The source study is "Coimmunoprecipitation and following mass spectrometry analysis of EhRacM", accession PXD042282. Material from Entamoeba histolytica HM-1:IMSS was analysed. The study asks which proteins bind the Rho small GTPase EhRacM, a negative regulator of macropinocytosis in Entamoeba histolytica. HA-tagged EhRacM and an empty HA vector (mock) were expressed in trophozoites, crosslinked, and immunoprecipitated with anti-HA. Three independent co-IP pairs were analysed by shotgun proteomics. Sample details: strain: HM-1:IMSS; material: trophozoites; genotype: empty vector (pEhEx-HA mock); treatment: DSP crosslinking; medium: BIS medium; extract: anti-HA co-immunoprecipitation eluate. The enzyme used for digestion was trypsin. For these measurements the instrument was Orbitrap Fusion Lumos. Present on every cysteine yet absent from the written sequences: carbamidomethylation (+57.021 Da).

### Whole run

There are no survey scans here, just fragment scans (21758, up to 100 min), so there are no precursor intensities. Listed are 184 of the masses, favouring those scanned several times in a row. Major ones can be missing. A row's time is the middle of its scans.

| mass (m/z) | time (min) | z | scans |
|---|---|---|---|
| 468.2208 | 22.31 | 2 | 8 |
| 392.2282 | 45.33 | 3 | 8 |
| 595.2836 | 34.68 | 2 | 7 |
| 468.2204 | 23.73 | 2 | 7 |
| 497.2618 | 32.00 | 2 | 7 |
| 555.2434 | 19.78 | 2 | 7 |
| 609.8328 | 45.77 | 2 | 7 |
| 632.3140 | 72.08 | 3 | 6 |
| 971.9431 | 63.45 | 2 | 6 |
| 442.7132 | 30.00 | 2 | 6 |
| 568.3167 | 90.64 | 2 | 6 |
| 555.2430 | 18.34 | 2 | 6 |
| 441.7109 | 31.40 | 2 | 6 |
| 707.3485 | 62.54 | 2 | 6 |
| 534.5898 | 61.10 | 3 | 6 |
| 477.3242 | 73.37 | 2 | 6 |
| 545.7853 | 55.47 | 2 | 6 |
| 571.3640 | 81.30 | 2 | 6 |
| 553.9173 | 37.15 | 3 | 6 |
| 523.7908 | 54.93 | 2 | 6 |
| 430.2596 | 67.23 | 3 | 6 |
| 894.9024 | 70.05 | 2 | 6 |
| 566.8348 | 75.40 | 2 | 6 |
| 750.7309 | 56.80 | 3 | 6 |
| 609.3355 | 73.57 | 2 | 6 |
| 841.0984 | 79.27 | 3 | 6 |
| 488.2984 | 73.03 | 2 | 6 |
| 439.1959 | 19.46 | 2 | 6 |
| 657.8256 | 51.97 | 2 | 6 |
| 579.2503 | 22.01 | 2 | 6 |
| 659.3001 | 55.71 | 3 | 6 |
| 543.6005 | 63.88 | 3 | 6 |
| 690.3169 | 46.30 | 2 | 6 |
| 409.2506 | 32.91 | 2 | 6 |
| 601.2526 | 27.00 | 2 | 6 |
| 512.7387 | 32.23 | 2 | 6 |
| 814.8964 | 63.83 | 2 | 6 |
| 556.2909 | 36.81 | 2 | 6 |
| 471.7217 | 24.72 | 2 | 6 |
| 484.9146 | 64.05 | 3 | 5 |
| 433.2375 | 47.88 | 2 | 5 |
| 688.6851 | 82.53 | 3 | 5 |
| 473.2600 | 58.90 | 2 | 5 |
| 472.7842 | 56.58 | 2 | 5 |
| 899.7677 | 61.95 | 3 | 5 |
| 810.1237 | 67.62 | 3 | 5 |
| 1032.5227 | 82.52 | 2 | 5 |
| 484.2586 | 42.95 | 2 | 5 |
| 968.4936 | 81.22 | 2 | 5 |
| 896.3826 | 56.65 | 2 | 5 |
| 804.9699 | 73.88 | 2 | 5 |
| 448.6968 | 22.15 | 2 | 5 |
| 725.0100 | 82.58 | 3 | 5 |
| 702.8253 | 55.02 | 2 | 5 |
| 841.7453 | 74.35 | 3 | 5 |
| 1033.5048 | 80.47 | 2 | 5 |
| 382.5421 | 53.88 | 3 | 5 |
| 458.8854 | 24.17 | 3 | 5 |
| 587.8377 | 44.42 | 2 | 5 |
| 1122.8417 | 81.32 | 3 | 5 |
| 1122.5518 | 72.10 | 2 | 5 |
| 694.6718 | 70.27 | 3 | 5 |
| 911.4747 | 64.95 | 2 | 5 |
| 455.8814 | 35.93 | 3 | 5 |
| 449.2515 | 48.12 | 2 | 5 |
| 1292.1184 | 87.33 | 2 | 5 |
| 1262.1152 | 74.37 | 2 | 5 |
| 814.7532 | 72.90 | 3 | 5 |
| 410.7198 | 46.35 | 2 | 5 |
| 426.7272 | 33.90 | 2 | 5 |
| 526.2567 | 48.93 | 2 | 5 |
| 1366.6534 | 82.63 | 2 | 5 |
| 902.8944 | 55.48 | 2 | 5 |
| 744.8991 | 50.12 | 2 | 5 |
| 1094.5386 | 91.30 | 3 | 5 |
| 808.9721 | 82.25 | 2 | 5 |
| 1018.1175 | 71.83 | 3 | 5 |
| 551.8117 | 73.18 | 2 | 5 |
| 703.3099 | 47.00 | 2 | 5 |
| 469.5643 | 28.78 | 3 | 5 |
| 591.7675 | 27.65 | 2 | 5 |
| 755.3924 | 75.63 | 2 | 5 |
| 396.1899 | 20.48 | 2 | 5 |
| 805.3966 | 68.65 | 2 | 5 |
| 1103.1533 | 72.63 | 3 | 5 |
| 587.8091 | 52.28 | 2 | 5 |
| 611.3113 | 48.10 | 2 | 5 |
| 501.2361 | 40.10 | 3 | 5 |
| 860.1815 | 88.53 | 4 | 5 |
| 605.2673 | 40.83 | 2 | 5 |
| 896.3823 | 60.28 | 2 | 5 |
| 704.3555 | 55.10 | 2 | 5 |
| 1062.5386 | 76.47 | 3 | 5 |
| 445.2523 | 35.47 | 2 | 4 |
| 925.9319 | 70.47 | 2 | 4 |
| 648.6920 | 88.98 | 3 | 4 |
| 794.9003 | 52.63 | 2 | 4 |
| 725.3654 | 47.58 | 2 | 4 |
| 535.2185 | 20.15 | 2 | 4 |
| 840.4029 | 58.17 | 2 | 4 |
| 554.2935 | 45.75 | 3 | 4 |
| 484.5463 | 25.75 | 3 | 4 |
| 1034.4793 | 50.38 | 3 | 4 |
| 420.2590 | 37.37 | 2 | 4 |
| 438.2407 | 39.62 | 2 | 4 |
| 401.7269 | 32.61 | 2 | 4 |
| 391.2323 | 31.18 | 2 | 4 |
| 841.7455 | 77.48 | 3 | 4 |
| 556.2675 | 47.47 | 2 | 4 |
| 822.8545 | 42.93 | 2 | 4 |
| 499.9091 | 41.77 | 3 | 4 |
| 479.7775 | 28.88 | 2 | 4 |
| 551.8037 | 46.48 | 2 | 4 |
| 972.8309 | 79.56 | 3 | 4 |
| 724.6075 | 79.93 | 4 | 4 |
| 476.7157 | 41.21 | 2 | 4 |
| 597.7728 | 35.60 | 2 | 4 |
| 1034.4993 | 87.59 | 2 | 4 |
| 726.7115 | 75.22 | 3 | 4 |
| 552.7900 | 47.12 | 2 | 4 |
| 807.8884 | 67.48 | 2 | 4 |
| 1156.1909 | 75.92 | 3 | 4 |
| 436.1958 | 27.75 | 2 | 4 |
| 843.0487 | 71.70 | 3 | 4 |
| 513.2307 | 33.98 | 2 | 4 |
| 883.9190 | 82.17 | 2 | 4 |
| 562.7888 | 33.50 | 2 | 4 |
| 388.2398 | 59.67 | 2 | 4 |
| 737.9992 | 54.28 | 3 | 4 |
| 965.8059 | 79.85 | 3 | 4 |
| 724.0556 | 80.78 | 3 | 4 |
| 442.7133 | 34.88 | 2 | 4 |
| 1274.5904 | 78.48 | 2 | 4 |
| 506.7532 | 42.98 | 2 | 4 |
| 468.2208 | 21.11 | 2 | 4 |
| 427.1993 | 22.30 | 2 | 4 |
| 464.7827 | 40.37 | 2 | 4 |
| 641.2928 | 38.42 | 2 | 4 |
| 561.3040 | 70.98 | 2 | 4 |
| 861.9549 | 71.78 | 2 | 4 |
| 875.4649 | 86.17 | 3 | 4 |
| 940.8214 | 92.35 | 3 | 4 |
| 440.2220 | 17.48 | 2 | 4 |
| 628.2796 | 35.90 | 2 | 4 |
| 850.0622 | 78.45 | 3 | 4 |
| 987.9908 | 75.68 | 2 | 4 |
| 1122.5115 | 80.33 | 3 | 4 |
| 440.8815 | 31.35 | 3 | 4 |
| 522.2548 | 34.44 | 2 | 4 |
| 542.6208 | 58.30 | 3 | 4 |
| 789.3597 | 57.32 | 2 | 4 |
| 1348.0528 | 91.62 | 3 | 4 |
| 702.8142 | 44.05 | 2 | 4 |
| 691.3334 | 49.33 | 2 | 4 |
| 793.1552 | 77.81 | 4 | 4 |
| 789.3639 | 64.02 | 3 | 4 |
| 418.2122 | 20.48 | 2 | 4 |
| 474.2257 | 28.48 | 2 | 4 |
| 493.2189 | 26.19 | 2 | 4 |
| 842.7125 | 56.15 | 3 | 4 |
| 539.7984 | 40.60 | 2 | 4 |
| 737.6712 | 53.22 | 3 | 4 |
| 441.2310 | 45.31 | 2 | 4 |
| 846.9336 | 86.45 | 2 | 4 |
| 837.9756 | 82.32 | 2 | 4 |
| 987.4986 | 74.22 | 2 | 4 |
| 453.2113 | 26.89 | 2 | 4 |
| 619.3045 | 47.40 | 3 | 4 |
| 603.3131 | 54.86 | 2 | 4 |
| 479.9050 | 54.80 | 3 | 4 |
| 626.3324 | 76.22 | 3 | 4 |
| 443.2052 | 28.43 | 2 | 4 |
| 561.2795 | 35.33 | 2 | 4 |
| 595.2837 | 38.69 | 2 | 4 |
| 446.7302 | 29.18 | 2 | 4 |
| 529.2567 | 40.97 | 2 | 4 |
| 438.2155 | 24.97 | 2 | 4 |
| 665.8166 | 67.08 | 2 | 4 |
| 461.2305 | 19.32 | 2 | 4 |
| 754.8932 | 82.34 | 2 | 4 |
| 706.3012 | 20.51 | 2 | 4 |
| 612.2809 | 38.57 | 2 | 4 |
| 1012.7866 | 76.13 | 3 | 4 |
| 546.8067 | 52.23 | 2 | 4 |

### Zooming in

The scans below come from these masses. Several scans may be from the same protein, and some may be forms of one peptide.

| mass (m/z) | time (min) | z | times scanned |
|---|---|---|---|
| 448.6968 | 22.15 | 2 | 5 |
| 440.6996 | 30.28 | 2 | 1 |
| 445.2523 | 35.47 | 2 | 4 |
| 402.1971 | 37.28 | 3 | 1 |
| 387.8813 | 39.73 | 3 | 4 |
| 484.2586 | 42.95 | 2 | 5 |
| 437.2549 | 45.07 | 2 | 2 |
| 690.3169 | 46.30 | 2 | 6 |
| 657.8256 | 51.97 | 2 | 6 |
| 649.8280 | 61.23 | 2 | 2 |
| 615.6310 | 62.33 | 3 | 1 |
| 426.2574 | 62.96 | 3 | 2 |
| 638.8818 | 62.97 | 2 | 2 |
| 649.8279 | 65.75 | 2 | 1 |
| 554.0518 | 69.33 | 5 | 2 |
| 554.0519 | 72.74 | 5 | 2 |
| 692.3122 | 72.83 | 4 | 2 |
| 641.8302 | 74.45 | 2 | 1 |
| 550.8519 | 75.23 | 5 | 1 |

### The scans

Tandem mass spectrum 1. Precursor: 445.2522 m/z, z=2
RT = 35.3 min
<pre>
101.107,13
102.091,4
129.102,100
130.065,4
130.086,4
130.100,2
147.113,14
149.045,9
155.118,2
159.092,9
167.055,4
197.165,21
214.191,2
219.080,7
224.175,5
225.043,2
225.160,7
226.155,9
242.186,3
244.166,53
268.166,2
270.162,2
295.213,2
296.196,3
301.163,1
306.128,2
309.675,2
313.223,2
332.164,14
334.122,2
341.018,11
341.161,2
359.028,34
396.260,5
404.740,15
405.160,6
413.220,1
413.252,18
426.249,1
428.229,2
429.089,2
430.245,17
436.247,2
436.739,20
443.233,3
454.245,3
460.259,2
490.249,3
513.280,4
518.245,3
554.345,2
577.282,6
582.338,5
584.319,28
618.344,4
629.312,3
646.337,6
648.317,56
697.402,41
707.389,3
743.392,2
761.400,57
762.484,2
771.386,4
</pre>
Fragment annotation: 101.11 a1, 129.10 y1-H2O, 130.09 y1-NH3, 147.11 y1, 159.09 imm(W), 214.19 a2, 219.08 AM[+15.9949] internal, 224.18 b2-H2O, 225.16 b2-NH3, 226.16 y2-H2O, 242.19 b2, 244.17 y2, 295.21 b3-H2O, 296.20 b3-NH3, 306.13 M[+15.9949]W-CO internal, 313.22 b3, 332.16 LAM[+15.9949] internal, 334.12 M[+15.9949]W internal, 396.26 b4-CH4SO, 405.16 AM[+15.9949]W internal, 413.22 y3-NH3, 413.25 precursor-CH4SO++, 430.25 y3, 436.25 precursor-H2O++, 436.74 precursor-NH3++, 443.23 b4-NH3, 460.26 b4, 513.28 y4-CH4SO, 518.25 LAM[+15.9949]W internal, 577.28 y4, 582.34 b5-CH4SO, 584.32 y5-CH4SO, 618.34 a5, 629.31 b5-NH3, 646.34 b5, 648.32 y5, 697.40 y6-CH4SO, 743.39 b6, 761.40 y6
Peptide call: KLAM[+15.9949]WPK
P(correct): 0.99
From: Aldehyde-alcohol dehydrogenase 2 (ADH2, Q24803)

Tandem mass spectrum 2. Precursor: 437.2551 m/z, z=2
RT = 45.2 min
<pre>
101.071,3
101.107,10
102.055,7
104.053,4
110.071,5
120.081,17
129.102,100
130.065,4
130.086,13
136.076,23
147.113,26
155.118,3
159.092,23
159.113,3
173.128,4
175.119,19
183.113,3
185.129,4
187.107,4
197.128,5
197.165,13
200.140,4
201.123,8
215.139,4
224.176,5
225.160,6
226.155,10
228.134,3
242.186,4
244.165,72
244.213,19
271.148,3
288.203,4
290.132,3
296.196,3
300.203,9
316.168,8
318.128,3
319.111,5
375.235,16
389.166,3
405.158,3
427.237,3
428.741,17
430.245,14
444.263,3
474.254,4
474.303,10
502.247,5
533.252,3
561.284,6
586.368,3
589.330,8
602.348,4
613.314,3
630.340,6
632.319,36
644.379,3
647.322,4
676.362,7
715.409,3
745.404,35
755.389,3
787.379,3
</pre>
Compared with scan 1, this peptide measures about 15.99 Da lighter. The peaks in common include scan 1's b2, y1, y2 and y3. Shifted by that mass: that scan's b4 to 444.26, b5 to 630.34, y4 to 561.28, y5 to 632.32, y6 to 745.40.
Fragment annotation: 101.11 a1, 104.05 imm(M), 129.10 y1-H2O, 130.09 y1-NH3, 147.11 y1, 159.09 imm(W), 185.13 LA internal, 224.18 b2-H2O, 225.16 b2-NH3, 226.16 y2-H2O, 242.19 b2, 244.17 y2, 290.13 MW-CO internal, 296.20 b3-NH3, 316.17 LAM internal, 318.13 MW internal, 389.17 AMW internal, 427.24 b4-NH3, 428.74 precursor-NH3++, 430.25 y3, 444.26 b4, 502.25 LAMW internal, 561.28 y4, 602.35 a5, 613.31 b5-NH3, 630.34 b5, 632.32 y5, 745.40 y6
Peptide call: KLAMWPK
P(correct): 0.99
From: Aldehyde-alcohol dehydrogenase 2 (ADH2, Q24803)

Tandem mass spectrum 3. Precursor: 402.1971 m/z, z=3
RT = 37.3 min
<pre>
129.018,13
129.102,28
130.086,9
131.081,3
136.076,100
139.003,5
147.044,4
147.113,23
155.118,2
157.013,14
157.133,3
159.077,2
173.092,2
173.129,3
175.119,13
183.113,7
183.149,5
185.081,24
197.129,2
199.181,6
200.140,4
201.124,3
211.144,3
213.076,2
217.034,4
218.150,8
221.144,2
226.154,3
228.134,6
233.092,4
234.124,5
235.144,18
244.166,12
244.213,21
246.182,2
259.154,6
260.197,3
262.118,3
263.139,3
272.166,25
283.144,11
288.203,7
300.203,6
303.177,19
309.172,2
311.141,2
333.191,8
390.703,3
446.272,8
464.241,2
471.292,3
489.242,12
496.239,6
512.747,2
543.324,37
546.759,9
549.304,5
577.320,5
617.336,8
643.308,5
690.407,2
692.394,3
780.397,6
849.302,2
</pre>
Fragment annotation: 136.08 imm(Y), 175.12 y1, 303.18 y2, 309.17 y5++, 390.70 y6++, 464.24 y7++, 489.24 y4, 512.75 y8-NH3++, 617.34 y5, 780.40 y6
Peptide call: YNFYKADQR
P(correct): 0.99
From: Aldehyde-alcohol dehydrogenase 2 (ADH2, Q24803)

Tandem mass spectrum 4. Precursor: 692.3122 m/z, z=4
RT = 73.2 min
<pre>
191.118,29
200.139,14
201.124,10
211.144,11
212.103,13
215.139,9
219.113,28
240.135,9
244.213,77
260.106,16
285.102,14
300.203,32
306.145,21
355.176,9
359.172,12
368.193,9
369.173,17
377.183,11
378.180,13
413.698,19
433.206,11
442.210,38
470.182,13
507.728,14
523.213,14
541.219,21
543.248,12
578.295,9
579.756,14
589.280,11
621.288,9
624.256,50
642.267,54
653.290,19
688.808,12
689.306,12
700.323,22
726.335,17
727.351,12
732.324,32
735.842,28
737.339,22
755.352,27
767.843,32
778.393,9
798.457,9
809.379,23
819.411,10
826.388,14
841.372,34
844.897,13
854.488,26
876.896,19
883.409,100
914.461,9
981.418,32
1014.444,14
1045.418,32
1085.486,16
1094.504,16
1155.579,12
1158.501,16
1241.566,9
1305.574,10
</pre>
Fragment annotation: 191.12 AF-CO internal, 215.14 TI internal, 219.11 AF internal, 260.11 AGM internal, 285.10 b2, 306.15 FAS internal, 369.17 b7-H2O++, 377.18 AFAS internal, 378.18 b7++, 413.70 b8++, 433.21 b9-H2O++, 442.21 b9++, 470.18 b4, 507.73 b10++, 523.21 y9++, 541.22 b5, 543.25 b11++, 579.76 y10++, 621.29 y24++++, 624.26 b6-H2O, 642.27 b6, 653.29 y11++, 688.81 y12++, 689.31 y12++ isotope, 727.35 a7, 732.32 y13++, 737.34 b7-H2O, 755.35 b7, 767.84 y14++, 819.41 b9-CH4SO, 826.39 b8, 841.37 y15++, 876.90 y16++, 883.41 b9, 1014.44 b10, 1045.42 y9, 1085.49 b11, 1158.50 y10, 1241.57 y24++, 1305.57 y11
Peptide call: M[+15.9949]HNAATIAGMAFASAFLGMDHSM[+31.9898]AHK
P(correct): 0.40
Other candidates: M[+15.9949]HNAATIAGMAFASAFLGM[+31.9898]DHSMAHK (confidence 0.40)
From: Aldehyde-alcohol dehydrogenase 2 (ADH2, Q24803), if the peptide is right

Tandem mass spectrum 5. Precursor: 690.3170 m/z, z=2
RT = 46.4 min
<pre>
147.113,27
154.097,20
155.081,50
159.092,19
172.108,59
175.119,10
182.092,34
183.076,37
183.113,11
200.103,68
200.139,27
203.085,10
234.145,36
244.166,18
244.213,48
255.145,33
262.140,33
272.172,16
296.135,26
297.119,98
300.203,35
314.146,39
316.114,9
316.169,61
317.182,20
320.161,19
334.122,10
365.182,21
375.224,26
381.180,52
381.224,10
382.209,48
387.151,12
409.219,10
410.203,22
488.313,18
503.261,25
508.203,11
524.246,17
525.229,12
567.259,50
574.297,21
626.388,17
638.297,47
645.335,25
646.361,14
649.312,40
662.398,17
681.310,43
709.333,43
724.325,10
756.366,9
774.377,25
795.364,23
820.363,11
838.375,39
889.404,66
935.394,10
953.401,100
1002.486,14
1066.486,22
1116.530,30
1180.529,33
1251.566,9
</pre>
Fragment annotation: 147.11 y1, 159.09 imm(W), 172.11 a2, 182.09 b2-H2O, 183.08 b2-NH3, 200.10 b2, 234.15 y2, 296.14 b3-H2O, 297.12 b3-NH3, 314.15 b3, 316.11 DEA internal, 317.18 y3-CH4SO, 334.12 WM[+15.9949] internal, 381.18 y3, 387.15 DEAA internal, 409.22 b4-H2O, 410.20 b4-NH3, 503.26 y4-CH4SO, 524.25 b5-H2O, 525.23 b5-NH3, 567.26 y4, 574.30 y5-CH4SO, 638.30 y5, 645.34 y6-CH4SO, 681.31 precursor-H2O++, 709.33 y6, 724.33 b7-H2O, 774.38 y7-CH4SO, 795.36 b8-H2O, 820.36 y7-H2O, 838.38 y7, 889.40 y8-CH4SO, 935.39 y8-H2O, 953.40 y8, 1002.49 y9-CH4SO, 1066.49 y9, 1116.53 y10-CH4SO, 1180.53 y10, 1251.57 y11
Peptide call: QANIDEAAWM[+15.9949]SK
P(correct): 0.99
From: Aldehyde-alcohol dehydrogenase 2 (ADH2, Q24803)

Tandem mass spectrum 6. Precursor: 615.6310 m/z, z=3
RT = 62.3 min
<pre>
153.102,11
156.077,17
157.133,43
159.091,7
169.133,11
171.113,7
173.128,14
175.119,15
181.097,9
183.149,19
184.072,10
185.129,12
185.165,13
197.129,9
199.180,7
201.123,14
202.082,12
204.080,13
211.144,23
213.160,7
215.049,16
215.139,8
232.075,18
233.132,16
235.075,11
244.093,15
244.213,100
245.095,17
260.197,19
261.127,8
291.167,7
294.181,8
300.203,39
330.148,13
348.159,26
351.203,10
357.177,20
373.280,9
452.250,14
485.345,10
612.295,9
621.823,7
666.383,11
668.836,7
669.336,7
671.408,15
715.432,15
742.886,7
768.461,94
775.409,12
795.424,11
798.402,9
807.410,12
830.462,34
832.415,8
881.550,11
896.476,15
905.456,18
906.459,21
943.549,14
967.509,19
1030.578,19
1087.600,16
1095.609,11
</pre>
Fragment annotation: 204.08 a2, 232.08 b2, 294.18 y2, 351.20 y3, 452.25 y4, 621.82 y11++, 666.38 y6, 742.89 y13++, 775.41 y14-CH4SO++, 795.42 y7, 798.40 y14-H2O++, 807.41 y14++, 896.48 y8, 967.51 y9, 1095.61 y10
Peptide call: ACEELM[+15.9949]KATETITGFK
P(correct): 0.99
From: Aldehyde-alcohol dehydrogenase 2 (ADH2, Q24803)

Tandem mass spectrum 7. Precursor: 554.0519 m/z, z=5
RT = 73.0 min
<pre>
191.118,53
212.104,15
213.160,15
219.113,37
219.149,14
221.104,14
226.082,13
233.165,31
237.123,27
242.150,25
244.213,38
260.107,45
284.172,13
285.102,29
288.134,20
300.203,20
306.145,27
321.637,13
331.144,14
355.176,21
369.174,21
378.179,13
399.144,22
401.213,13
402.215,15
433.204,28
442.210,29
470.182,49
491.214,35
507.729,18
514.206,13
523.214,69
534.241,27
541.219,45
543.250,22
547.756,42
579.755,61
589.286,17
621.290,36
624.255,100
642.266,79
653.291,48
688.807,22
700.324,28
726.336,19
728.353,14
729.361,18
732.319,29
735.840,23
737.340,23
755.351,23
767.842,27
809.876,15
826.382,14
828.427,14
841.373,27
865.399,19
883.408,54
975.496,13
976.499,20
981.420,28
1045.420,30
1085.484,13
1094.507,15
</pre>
Fragment annotation: 191.12 AF-CO internal, 219.11 AF internal, 221.10 b2-CH4SO, 242.15 IAG internal, 260.11 AGM internal, 284.17 y2, 285.10 b2, 288.13 FAS-H2O internal, 306.15 FAS internal, 321.64 b6++, 331.14 AGMA internal, 369.17 b7-H2O++, 378.18 b7++, 399.14 b3, 433.20 b9-H2O++, 442.21 b9++, 470.18 b4, 507.73 b10++, 514.21 y9-H2O++, 523.21 y9++, 534.24 b11-H2O++, 541.22 b5, 543.25 b11++, 579.76 y10++, 624.26 b6-H2O, 642.27 b6, 653.29 y11++, 688.81 y12++, 732.32 y13++, 737.34 b7-H2O, 755.35 b7, 767.84 y14++, 826.38 b8, 841.37 y15++, 865.40 b9-H2O, 883.41 b9, 1045.42 y9, 1085.48 b11
Peptide call: M[+15.9949]HNAATIAGMAFASAFLGM[+31.9898]DHSMAHK
P(correct): 0.55
Other candidates: M[+15.9949]HNAATIAGMAFASAFLGMDHSM[+31.9898]AHK (confidence 0.30)
From: Aldehyde-alcohol dehydrogenase 2 (ADH2, Q24803)

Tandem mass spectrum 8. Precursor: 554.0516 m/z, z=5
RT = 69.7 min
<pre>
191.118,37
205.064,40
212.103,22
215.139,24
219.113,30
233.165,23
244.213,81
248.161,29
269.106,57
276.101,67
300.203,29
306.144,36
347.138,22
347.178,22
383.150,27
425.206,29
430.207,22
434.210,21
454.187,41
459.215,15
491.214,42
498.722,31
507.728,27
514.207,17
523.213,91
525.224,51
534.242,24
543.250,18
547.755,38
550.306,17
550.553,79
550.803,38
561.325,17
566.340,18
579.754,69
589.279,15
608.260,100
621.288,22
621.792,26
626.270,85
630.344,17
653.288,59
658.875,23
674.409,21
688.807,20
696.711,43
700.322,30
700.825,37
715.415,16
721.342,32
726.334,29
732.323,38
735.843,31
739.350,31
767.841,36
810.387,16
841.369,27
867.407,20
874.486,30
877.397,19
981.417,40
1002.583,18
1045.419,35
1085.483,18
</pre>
Fragment annotation: 191.12 AF-CO internal, 205.06 GM[+15.9949] internal, 215.14 TI internal, 219.11 AF internal, 269.11 b2, 276.10 AGM[+15.9949] internal, 306.14 FAS internal, 347.14 AGM[+15.9949]A internal, 383.15 b3, 425.21 b9-H2O++, 434.21 b9++, 454.19 b4, 498.72 b10-H2O++, 507.73 b10++, 514.21 y9-H2O++, 523.21 y9++, 525.22 b5, 534.24 b11-H2O++, 543.25 b11++, 579.75 y10++, 608.26 b6-H2O, 626.27 b6, 653.29 y11++, 688.81 y12++, 721.34 b7-H2O, 732.32 y13++, 739.35 b7, 767.84 y14++, 810.39 b8, 841.37 y15++, 867.41 b9, 1045.42 y9, 1085.48 b11
Peptide call: MHNAATIAGM[+15.9949]AFASAFLGM[+31.9898]DHSMAHK
P(correct): 0.50
Other candidates: MHNAATIAGM[+15.9949]AFASAFLGMDHSM[+31.9898]AHK (confidence 0.35)
From: Aldehyde-alcohol dehydrogenase 2 (ADH2, Q24803)

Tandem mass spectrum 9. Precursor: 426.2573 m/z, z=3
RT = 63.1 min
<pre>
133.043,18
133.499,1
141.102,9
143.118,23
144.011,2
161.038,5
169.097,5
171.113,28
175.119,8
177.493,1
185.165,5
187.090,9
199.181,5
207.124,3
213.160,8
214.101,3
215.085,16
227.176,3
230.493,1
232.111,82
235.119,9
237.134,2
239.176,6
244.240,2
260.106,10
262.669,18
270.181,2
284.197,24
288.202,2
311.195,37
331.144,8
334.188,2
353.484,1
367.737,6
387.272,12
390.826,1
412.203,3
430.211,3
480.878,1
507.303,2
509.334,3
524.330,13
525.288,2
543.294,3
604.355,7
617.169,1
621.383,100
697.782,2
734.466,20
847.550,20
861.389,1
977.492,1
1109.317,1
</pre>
Fragment annotation: 133.04 a1, 143.12 VA-CO internal, 171.11 VA internal, 175.12 y1, 185.17 VL-CO internal, 199.18 LL-CO internal, 207.12 PH-CO internal, 213.16 VL internal, 227.18 LL internal, 232.11 a2, 235.12 PH internal, 237.13 HV internal, 260.11 b2, 262.67 y4++, 270.18 VAV internal, 284.20 AVL internal, 288.20 y2, 311.20 y5++, 331.14 b3, 334.19 PHV internal, 367.74 y6++, 387.27 y3, 412.20 b4-H2O, 430.21 b4, 507.30 y4-NH3, 509.33 y9++, 524.33 y4, 525.29 b5-H2O, 543.29 b5, 604.36 y5-NH3, 621.38 y5, 734.47 y6, 847.55 y7
Peptide call: CVAVLLPHVIR
P(correct): 0.99
From: Aldehyde-alcohol dehydrogenase 2 (ADH2, Q24803)

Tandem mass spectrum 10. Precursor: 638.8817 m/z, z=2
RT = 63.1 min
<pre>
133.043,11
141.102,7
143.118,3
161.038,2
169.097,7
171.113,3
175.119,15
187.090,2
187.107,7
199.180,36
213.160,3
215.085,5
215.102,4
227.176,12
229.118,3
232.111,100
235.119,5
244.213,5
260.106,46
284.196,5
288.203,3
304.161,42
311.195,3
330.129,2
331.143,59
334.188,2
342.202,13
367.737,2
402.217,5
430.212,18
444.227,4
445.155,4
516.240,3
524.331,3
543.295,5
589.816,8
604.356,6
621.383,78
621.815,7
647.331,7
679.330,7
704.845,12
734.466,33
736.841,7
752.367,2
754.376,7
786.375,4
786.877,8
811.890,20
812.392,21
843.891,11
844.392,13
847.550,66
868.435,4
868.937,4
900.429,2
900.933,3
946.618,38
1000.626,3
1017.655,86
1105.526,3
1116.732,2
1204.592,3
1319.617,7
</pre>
The same neutral mass as scan 9, at another charge and at about the same time. Shared peaks include scan 9's y1, y2, y4, y5, y5++, y6, y6++ and y7.
Fragment annotation: 133.04 a1, 143.12 VA-CO internal, 171.11 VA internal, 175.12 y1, 199.18 LL-CO internal, 213.16 VL internal, 227.18 LL internal, 232.11 a2, 235.12 PH internal, 260.11 b2, 284.20 AVL internal, 288.20 y2, 311.20 y5++, 331.14 b3, 334.19 PHV internal, 367.74 y6++, 402.22 a4, 430.21 b4, 524.33 y4, 543.30 b5, 604.36 y5-NH3, 621.38 y5, 734.47 y6, 847.55 y7, 946.62 y8, 1000.63 y9-NH3, 1017.66 y9, 1116.73 y10
Peptide call: CVAVLLPHVIR
P(correct): 0.99
From: Aldehyde-alcohol dehydrogenase 2 (ADH2, Q24803)

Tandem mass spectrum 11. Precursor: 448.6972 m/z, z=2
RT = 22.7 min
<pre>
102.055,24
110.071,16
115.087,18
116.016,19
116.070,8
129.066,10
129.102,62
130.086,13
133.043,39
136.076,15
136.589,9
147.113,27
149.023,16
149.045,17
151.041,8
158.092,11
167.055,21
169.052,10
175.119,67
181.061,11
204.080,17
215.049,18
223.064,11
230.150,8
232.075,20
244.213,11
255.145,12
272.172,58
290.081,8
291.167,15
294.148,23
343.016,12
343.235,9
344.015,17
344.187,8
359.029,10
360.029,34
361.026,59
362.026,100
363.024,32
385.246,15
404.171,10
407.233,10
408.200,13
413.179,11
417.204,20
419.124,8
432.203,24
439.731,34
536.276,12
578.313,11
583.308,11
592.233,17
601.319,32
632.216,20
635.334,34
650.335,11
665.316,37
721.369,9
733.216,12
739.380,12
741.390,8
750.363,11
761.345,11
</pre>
Fragment annotation: 102.06 imm(E), 129.10 y1-H2O, 130.09 y1-NH3, 133.04 imm(C(cam)), 147.11 y1, 204.08 a2, 230.15 y2-CH4SO, 232.08 b2, 294.15 y2, 343.24 y3-CH4SO, 404.17 y6-H2O++, 407.23 y3, 413.18 y6++, 536.28 y4, 601.32 y5-CH4SO, 665.32 y5, 761.35 y6-CH4SO
Peptide call: ACEELM[+15.9949]K
P(correct): 0.90
From: Aldehyde-alcohol dehydrogenase 2 (ADH2, Q24803)

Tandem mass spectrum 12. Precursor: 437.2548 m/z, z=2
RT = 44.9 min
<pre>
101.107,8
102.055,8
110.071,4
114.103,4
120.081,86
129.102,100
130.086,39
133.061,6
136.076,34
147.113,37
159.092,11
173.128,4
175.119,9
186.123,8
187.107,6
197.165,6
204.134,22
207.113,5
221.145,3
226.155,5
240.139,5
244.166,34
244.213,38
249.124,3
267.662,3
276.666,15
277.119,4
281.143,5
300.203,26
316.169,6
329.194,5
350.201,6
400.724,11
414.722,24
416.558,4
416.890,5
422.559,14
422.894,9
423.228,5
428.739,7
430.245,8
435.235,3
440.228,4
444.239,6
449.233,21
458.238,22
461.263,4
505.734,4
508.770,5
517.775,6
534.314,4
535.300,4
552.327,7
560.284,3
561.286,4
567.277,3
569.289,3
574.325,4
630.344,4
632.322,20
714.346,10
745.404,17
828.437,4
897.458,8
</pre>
Same precursor as scan 2 and at about the same time. Shared peaks include scan 2's b5, y1, y2, y3, y4, y5 and y6.
Fragment annotation: 101.11 a1, 129.10 y1-H2O, 130.09 y1-NH3, 147.11 y1, 159.09 imm(W), 226.16 y2-H2O, 244.17 y2, 281.14 y4++, 316.17 LAM internal, 428.74 precursor-NH3++, 430.25 y3, 561.29 y4, 630.34 b5, 632.32 y5, 745.40 y6
Peptide call: KLAMWPK
P(correct): 0.99
From: Aldehyde-alcohol dehydrogenase 2 (ADH2, Q24803)

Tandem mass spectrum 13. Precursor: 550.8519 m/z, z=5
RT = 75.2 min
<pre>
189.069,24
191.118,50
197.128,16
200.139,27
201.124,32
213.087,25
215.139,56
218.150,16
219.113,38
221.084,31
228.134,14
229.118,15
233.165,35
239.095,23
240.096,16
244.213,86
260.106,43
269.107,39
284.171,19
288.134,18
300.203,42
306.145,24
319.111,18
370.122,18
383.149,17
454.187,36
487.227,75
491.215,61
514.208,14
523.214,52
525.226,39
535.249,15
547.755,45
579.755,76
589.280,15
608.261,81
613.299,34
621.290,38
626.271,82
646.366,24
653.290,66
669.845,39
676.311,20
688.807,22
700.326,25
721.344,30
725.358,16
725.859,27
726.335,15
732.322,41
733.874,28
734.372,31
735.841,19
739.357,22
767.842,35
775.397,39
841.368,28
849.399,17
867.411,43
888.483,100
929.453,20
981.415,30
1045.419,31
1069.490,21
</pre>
Fragment annotation: 189.07 GM internal, 191.12 AF-CO internal, 197.13 TI-H2O internal, 215.14 TI internal, 219.11 AF internal, 260.11 AGM internal, 269.11 b2, 284.17 y2, 288.13 FAS-H2O internal, 306.15 FAS internal, 383.15 b3, 454.19 b4, 491.22 b10-NH3++, 514.21 y9-H2O++, 523.21 y9++, 525.23 b5, 535.25 b11++, 547.76 y10-CH4SO++, 579.76 y10++, 589.28 y5, 608.26 b6-H2O, 621.29 y11-CH4SO++, 626.27 b6, 653.29 y11++, 688.81 y12++, 700.33 y13-CH4SO++, 721.34 b7-H2O, 726.34 y6, 732.32 y13++, 735.84 y14-CH4SO++, 739.36 b7, 767.84 y14++, 841.37 y7, 849.40 b9-H2O, 867.41 b9, 981.42 y9-CH4SO, 1045.42 y9, 1069.49 b11
Peptide call: MHNAATIAGMAFASAFLGM[+15.9949]DHSM[+15.9949]AHK
P(correct): 0.99
From: Aldehyde-alcohol dehydrogenase 2 (ADH2, Q24803)

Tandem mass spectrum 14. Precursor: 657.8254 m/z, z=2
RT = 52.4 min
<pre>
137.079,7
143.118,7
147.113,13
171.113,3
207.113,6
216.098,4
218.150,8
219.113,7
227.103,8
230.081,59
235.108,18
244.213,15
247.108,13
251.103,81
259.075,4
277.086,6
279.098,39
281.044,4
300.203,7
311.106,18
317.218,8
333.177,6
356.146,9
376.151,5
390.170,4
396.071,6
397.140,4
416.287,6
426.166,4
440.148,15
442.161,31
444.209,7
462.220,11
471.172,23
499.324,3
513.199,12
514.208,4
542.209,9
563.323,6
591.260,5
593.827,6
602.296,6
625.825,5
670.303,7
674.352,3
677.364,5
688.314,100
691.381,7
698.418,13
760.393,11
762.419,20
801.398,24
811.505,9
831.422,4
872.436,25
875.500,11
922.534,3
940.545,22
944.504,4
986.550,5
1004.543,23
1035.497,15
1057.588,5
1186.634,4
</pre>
Fragment annotation: 147.11 y1, 247.11 b2-CH4SO, 311.11 b2, 317.22 y3, 376.15 b3-CH4SO, 416.29 y4, 440.15 b3, 499.32 y5-CH4SO, 563.32 y5, 625.83 precursor-CH4SO++, 674.35 y6-NH3, 691.38 y6, 698.42 y7-CH4SO, 762.42 y7, 811.51 y8-CH4SO, 875.50 y8, 940.55 y9-CH4SO, 1004.54 y9
Peptide call: YM[+15.9949]ELAQM[+15.9949]VGLK
P(correct): 0.99
From: Aldehyde-alcohol dehydrogenase 2 (ADH2, Q24803)
Likely also present: DYYALPEEDAK [z=2] - 218.15 y2, 279.10 b2, 333.18 y3, 442.16 b3, 462.22 y4, 513.20 b4, 591.26 y5, 688.31 y6, 801.40 y7, 872.44 y8, 1035.50 y9

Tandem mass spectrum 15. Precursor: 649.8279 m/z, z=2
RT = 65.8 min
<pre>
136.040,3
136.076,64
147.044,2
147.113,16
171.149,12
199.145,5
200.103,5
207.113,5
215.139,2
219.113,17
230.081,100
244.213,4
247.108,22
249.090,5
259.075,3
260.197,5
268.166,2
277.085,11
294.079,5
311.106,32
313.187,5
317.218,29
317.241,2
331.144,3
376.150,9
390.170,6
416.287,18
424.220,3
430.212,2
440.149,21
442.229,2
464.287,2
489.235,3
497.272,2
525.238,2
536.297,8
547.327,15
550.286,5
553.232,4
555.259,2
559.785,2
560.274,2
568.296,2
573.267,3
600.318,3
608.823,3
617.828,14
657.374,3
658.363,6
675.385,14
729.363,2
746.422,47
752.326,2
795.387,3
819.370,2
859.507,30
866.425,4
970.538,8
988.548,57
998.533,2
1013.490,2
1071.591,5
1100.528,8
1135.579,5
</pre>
Compared with scan 14, the neutral mass is about 15.99 Da lighter. Recurring here: scan 14's b2, b3, y1, y3 and y4. Moved by the same mass: that scan's y5 to 547.33, y6 to 675.39, y7 to 746.42, y8 to 859.51, y9 to 988.55.
Fragment annotation: 136.08 imm(Y), 147.11 y1, 200.10 AQ internal, 247.11 b2-CH4SO, 249.09 M[+15.9949]E-CO internal, 259.08 M[+15.9949]E-H2O internal, 260.20 y2, 277.09 M[+15.9949]E internal, 311.11 b2, 313.19 LAQ internal, 317.22 y3, 331.14 AQM internal, 376.15 b3-CH4SO, 390.17 M[+15.9949]EL internal, 416.29 y4, 430.21 AQMV internal, 440.15 b3, 442.23 ELAQ internal, 489.24 b4-CH4SO, 525.24 a4, 536.30 y10-CH4SO++, 547.33 y5, 553.23 b4, 559.79 y10-NH3++, 560.27 b5-CH4SO, 568.30 y10++, 617.83 precursor-CH4SO++, 658.36 y6-NH3, 675.39 y6, 746.42 y7, 752.33 b6, 819.37 b7-CH4SO, 859.51 y8, 970.54 y9-H2O, 988.55 y9, 1071.59 y10-CH4SO, 1135.58 y10
Peptide call: YM[+15.9949]ELAQMVGLK
P(correct): 0.99
From: Aldehyde-alcohol dehydrogenase 2 (ADH2, Q24803)
Likely also present: VVSFADTDAVFK [z=2] - 199.15 b2, 464.29 y4, 795.39 y7, 866.43 y8, 1013.49 y9, 1100.53 y10

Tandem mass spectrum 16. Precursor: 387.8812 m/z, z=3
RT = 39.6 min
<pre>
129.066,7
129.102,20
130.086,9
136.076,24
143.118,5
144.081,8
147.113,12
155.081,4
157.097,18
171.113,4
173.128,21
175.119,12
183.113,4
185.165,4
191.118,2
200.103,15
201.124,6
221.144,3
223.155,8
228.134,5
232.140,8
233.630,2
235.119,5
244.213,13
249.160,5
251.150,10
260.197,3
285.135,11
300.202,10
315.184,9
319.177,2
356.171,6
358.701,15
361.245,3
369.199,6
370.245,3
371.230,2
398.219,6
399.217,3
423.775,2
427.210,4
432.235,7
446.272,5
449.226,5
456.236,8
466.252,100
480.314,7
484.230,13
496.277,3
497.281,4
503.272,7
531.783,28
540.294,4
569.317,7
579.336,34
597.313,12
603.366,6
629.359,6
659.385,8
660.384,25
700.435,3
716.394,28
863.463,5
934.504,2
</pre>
Fragment annotation: 129.07 GA internal, 129.10 a2, 157.10 b2, 175.12 y1, 200.10 GAA internal, 223.16 HL-CO internal, 228.13 b3, 232.14 y2, 233.63 y4++, 235.12 PH internal, 251.15 HL internal, 285.14 FH internal, 356.17 AFH internal, 358.70 y6++, 369.20 y3, 398.22 FHL internal, 427.21 AAFH internal, 432.24 y7++, 449.23 y4-NH3, 466.25 y4, 503.27 y9++, 531.78 y10++, 579.34 y5, 716.39 y6, 863.46 y7, 934.50 y8
Peptide call: VGAAFHLPHGR
P(correct): 0.99
From: Aldehyde-alcohol dehydrogenase 2 (ADH2, Q24803)

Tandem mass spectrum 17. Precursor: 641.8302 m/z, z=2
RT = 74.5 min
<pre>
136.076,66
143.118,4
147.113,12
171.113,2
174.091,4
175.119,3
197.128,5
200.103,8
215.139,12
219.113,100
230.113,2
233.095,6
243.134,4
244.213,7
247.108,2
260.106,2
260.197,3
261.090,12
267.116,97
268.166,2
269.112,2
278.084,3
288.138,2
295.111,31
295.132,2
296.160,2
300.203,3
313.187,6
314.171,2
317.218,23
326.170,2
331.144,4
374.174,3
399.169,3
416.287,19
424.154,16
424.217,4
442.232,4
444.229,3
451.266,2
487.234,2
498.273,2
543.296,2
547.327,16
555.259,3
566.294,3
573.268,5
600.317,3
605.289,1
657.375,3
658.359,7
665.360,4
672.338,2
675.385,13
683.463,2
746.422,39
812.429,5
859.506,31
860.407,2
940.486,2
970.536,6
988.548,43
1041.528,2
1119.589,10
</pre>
Compared with scan 15, this peptide measures about 16.00 Da lighter. The peaks in common include scan 15's y2, y3, y4, y5, y6, y7, y8 and y9. Shifted by that mass: that scan's b2 to 295.11, b3 to 424.15, y10 to 1119.59.
Fragment annotation: 136.08 imm(Y), 143.12 GL-CO internal, 147.11 y1, 171.11 GL internal, 200.10 AQ internal, 215.14 EL-CO internal, 233.10 ME-CO internal, 243.13 EL internal, 260.11 QM internal, 260.20 y2, 261.09 ME internal, 267.12 a2, 288.14 MVG internal, 295.11 b2, 296.16 ELA-H2O internal, 313.19 LAQ internal, 314.17 ELA internal, 317.22 y3, 331.14 AQM internal, 374.17 MEL internal, 416.29 y4, 424.15 b3, 442.23 ELAQ internal, 444.23 LAQM internal, 547.33 y5, 658.36 y6-NH3, 675.39 y6, 746.42 y7, 859.51 y8, 970.54 y9-H2O, 988.55 y9, 1119.59 y10
Peptide call: YMELAQMVGLK
P(correct): 0.99
From: Aldehyde-alcohol dehydrogenase 2 (ADH2, Q24803)

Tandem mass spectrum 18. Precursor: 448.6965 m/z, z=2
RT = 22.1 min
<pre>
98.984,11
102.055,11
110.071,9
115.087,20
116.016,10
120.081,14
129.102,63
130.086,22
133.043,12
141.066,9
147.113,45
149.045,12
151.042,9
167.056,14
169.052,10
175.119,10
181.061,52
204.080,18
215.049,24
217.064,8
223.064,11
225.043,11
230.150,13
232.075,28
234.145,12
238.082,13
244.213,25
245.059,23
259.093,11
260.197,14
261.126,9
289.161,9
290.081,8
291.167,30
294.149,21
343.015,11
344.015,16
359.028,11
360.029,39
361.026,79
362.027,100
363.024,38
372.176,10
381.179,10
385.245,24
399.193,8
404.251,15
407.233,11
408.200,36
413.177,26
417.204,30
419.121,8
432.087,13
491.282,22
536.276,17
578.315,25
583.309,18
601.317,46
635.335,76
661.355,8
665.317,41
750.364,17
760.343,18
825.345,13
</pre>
The same precursor as scan 11. Recurring here: scan 11's b2, y1, y2, y3, y4, y5 and y6++.
Fragment annotation: 102.06 imm(E), 129.10 y1-H2O, 130.09 y1-NH3, 133.04 imm(C(cam)), 147.11 y1, 204.08 a2, 230.15 y2-CH4SO, 232.08 b2, 294.15 y2, 381.18 y6-CH4SO++, 407.23 y3, 413.18 y6++, 536.28 y4, 601.32 y5-CH4SO, 665.32 y5, 825.35 y6
Peptide call: ACEELM[+15.9949]K
P(correct): 0.99
From: Aldehyde-alcohol dehydrogenase 2 (ADH2, Q24803)

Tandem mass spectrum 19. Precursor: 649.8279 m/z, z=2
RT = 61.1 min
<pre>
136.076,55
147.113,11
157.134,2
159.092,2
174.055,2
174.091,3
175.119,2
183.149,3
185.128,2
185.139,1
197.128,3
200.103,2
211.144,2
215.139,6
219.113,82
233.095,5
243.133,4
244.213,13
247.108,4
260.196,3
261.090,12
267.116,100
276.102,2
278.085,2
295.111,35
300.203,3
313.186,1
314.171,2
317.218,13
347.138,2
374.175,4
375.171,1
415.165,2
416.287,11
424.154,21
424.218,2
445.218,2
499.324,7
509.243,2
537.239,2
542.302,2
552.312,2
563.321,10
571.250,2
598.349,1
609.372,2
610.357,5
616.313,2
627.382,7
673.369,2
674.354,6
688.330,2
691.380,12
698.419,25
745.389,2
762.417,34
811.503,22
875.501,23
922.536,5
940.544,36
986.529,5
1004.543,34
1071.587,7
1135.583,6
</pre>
Same precursor as scan 15, but 5 min earlier. A modification may sit on another residue here, which would move the fragments between the two sites. Shared peaks include that scan's y1, y2, y3, y4 and y10.
Fragment annotation: 136.08 imm(Y), 147.11 y1, 157.13 LA-CO internal, 185.13 LA internal, 200.10 AQ internal, 215.14 EL-CO internal, 233.10 ME-CO internal, 243.13 EL internal, 260.20 y2, 261.09 ME internal, 267.12 a2, 276.10 QM[+15.9949] internal, 295.11 b2, 313.19 LAQ internal, 314.17 ELA internal, 317.22 y3, 347.14 AQM[+15.9949] internal, 374.18 MEL internal, 375.17 QM[+15.9949]V internal, 416.29 y4, 424.15 b3, 499.32 y5-CH4SO, 509.24 a4, 537.24 b4, 563.32 y5, 627.38 y6-CH4SO, 674.35 y6-NH3, 691.38 y6, 698.42 y7-CH4SO, 745.39 y7-NH3, 762.42 y7, 811.50 y8-CH4SO, 875.50 y8, 940.54 y9-CH4SO, 986.53 y9-H2O, 1004.54 y9, 1071.59 y10-CH4SO, 1135.58 y10
Peptide call: YMELAQM[+15.9949]VGLK
P(correct): 0.99
From: Aldehyde-alcohol dehydrogenase 2 (ADH2, Q24803)

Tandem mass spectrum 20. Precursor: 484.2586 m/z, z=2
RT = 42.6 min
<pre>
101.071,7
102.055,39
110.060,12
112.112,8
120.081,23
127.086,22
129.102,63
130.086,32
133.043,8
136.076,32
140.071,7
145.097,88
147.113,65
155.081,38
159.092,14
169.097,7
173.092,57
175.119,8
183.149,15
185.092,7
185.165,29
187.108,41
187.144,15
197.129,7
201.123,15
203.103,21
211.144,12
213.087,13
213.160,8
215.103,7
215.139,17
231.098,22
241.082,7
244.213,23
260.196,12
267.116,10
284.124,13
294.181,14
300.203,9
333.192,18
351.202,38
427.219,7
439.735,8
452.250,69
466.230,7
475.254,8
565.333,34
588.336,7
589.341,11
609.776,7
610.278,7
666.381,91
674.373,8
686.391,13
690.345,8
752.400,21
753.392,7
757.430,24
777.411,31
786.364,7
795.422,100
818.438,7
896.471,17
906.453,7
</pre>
Relative to scan 6, the neutral mass is about 877.37 Da lighter. The peaks in common include that scan's y2, y3, y4, y6, y7 and y8.
Fragment annotation: 102.06 imm(E), 120.08 imm(F), 129.10 y1-H2O, 130.09 y1-NH3, 145.10 a2, 147.11 y1, 155.08 b2-H2O, 173.09 b2, 187.14 TI-CO internal, 197.13 TI-H2O internal, 203.10 TE-CO internal, 213.09 TE-H2O internal, 215.14 TI internal, 231.10 TE internal, 284.12 b3-H2O, 294.18 y2, 333.19 y3-H2O, 351.20 y3, 439.74 y8-H2O++, 452.25 y4, 475.25 precursor-H2O++, 565.33 y5, 666.38 y6, 777.41 y7-H2O, 795.42 y7, 896.47 y8
Peptide call: ATETITGFK
P(correct): 0.99
From: Aldehyde-alcohol dehydrogenase 2 (ADH2, Q24803)

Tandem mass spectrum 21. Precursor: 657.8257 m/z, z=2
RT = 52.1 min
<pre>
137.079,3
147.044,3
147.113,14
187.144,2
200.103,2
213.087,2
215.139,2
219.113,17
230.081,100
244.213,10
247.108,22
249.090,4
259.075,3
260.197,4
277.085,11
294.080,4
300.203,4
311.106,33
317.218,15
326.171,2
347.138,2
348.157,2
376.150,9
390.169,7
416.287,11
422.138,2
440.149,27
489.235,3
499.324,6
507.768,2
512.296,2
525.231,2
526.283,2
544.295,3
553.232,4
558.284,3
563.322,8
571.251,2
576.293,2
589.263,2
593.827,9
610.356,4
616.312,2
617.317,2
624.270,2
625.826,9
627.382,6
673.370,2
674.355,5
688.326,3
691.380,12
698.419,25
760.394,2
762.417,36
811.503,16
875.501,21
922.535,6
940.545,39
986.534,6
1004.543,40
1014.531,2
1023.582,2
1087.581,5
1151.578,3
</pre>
Same precursor as scan 14 and at about the same time. Shared peaks include scan 14's y1, y3, y4, y5, y6, y7, y8 and y9.
Fragment annotation: 147.11 y1, 247.11 b2-CH4SO, 260.20 y2, 311.11 b2, 317.22 y3, 347.14 AQM[+15.9949] internal, 376.15 b3-CH4SO, 390.17 M[+15.9949]EL internal, 416.29 y4, 422.14 b3-H2O, 440.15 b3, 489.24 b4-CH4SO, 499.32 y5-CH4SO, 544.30 y10-CH4SO++, 553.23 b4, 563.32 y5, 576.29 y10++, 624.27 b5, 625.83 precursor-CH4SO++, 627.38 y6-CH4SO, 674.36 y6-NH3, 688.33 b6-CH4SO, 691.38 y6, 698.42 y7-CH4SO, 762.42 y7, 811.50 y8-CH4SO, 875.50 y8, 940.55 y9-CH4SO, 986.53 y9-H2O, 1004.54 y9, 1087.58 y10-CH4SO, 1151.58 y10
Peptide call: YM[+15.9949]ELAQM[+15.9949]VGLK
P(correct): 0.99
From: Aldehyde-alcohol dehydrogenase 2 (ADH2, Q24803)

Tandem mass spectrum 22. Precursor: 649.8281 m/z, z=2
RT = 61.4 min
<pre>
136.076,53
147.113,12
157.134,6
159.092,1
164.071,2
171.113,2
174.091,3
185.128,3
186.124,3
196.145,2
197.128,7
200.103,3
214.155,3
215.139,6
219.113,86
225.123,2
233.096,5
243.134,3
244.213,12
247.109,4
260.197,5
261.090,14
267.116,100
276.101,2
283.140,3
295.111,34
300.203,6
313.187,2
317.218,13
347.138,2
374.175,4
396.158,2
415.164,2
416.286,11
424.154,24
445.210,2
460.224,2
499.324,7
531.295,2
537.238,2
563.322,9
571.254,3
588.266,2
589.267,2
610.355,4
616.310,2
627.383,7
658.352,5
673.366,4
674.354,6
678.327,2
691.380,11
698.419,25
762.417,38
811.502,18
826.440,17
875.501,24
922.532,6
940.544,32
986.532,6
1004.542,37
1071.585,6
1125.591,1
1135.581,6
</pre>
Same precursor as scan 15, but 4 min earlier. A modification may sit on another residue here, which would move the fragments between the two sites. Shared peaks include that scan's y1, y2, y3, y4 and y10.
Fragment annotation: 136.08 imm(Y), 147.11 y1, 157.13 LA-CO internal, 171.11 GL internal, 185.13 LA internal, 200.10 AQ internal, 215.14 EL-CO internal, 225.12 EL-H2O internal, 233.10 ME-CO internal, 243.13 EL internal, 247.11 M[+15.9949]V internal, 260.20 y2, 261.09 ME internal, 267.12 a2, 276.10 QM[+15.9949] internal, 295.11 b2, 313.19 LAQ internal, 317.22 y3, 347.14 AQM[+15.9949] internal, 374.18 MEL internal, 396.16 a3, 416.29 y4, 424.15 b3, 445.21 MELA internal, 460.22 LAQM[+15.9949] internal, 499.32 y5-CH4SO, 537.24 b4, 563.32 y5, 627.38 y6-CH4SO, 674.35 y6-NH3, 691.38 y6, 698.42 y7-CH4SO, 762.42 y7, 811.50 y8-CH4SO, 875.50 y8, 940.54 y9-CH4SO, 986.53 y9-H2O, 1004.54 y9, 1071.59 y10-CH4SO, 1135.58 y10
Peptide call: YMELAQM[+15.9949]VGLK
P(correct): 0.99
From: Aldehyde-alcohol dehydrogenase 2 (ADH2, Q24803)

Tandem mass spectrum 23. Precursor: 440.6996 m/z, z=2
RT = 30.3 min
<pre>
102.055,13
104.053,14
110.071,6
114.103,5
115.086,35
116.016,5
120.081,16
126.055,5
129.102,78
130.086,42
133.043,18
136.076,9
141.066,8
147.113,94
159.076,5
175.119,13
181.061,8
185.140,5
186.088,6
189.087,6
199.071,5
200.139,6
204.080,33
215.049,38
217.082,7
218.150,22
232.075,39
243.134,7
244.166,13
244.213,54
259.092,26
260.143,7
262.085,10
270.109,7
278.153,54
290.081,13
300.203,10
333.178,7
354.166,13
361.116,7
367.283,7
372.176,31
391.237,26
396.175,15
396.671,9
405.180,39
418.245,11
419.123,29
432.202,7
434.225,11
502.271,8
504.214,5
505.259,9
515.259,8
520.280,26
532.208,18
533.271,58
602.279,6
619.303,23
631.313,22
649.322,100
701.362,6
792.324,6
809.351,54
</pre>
Relative to scan 18, the neutral mass is about 15.99 Da lighter. Recurring here: scan 18's b2 and y1. Shifted by that mass: that scan's y2 to 278.15, y3 to 391.24, y4 to 520.28, y5 to 649.32, y6 to 809.35.
Fragment annotation: 102.06 imm(E), 104.05 imm(M), 129.10 y1-H2O, 130.09 y1-NH3, 133.04 imm(C(cam)), 147.11 y1, 204.08 a2, 232.08 b2, 243.13 EL internal, 259.09 EE internal, 260.14 y2-H2O, 262.09 CE-CO internal, 278.15 y2, 290.08 CE internal, 354.17 EEL-H2O internal, 361.12 b3, 372.18 EEL internal, 391.24 y3, 396.18 y6-H2O++, 396.67 y6-NH3++, 405.18 y6++, 419.12 CEE internal, 502.27 y4-H2O, 520.28 y4, 532.21 CEEL internal, 631.31 y5-H2O, 649.32 y5, 792.32 y6-NH3, 809.35 y6
Peptide call: ACEELMK
P(correct): 0.99
From: Aldehyde-alcohol dehydrogenase 2 (ADH2, Q24803)
Likely also present: KAFADPANATDAK [z=3] - 200.14 b2, 218.15 y2, 333.18 y3, 418.25 b4, 434.23 y4, 505.26 y5, 533.27 b5, 619.30 y6, 701.36 b7

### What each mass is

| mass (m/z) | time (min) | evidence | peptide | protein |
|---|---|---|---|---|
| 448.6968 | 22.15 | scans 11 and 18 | ACEELM[+15.9949]K | ADH2 |
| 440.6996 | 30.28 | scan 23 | ACEELMK | ADH2 |
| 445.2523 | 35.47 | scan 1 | KLAM[+15.9949]WPK | ADH2 |
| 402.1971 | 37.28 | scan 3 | YNFYKADQR | ADH2 |
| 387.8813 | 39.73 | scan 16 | VGAAFHLPHGR | ADH2 |
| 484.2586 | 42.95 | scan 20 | ATETITGFK | ADH2 |
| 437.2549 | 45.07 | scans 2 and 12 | KLAMWPK | ADH2 |
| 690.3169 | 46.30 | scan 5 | QANIDEAAWM[+15.9949]SK | ADH2 |
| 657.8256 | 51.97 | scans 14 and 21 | YM[+15.9949]ELAQM[+15.9949]VGLK | ADH2 |
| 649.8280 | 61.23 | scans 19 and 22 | YMELAQM[+15.9949]VGLK | ADH2 |
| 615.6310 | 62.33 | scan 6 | ACEELM[+15.9949]KATETITGFK | ADH2 |
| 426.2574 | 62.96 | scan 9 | CVAVLLPHVIR | ADH2 |
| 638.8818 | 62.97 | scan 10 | CVAVLLPHVIR | ADH2 |
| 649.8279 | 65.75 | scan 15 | YM[+15.9949]ELAQMVGLK | ADH2 |
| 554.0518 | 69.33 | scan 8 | MHNAATIAGM[+15.9949]AFASAFLGM[+31.9898]DHSMAHK (site uncertain) | ADH2 |
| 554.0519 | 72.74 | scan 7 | M[+15.9949]HNAATIAGMAFASAFLGM[+31.9898]DHSMAHK (site uncertain) | ADH2 |
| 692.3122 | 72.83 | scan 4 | M[+15.9949]HNAATIAGMAFASAFLGMDHSM[+31.9898]AHK (only a guess) | ADH2, if the peptide is right |
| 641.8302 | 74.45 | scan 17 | YMELAQMVGLK | ADH2 |
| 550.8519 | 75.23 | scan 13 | MHNAATIAGMAFASAFLGM[+15.9949]DHSM[+15.9949]AHK | ADH2 |

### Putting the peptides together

- Scans 1, 2, 3, 5, 6, 7, 8, 9, 10, 11, 12, 13, 14, 15, 16, 17, 18, 19, 20, 21, 22 and 23: 10 peptides of Aldehyde-alcohol dehydrogenase 2 (ADH2, Q24803). These scans cover residues 710-757, 765-791 and 805-832 of its 870 residues. Scan 4 may belong here too.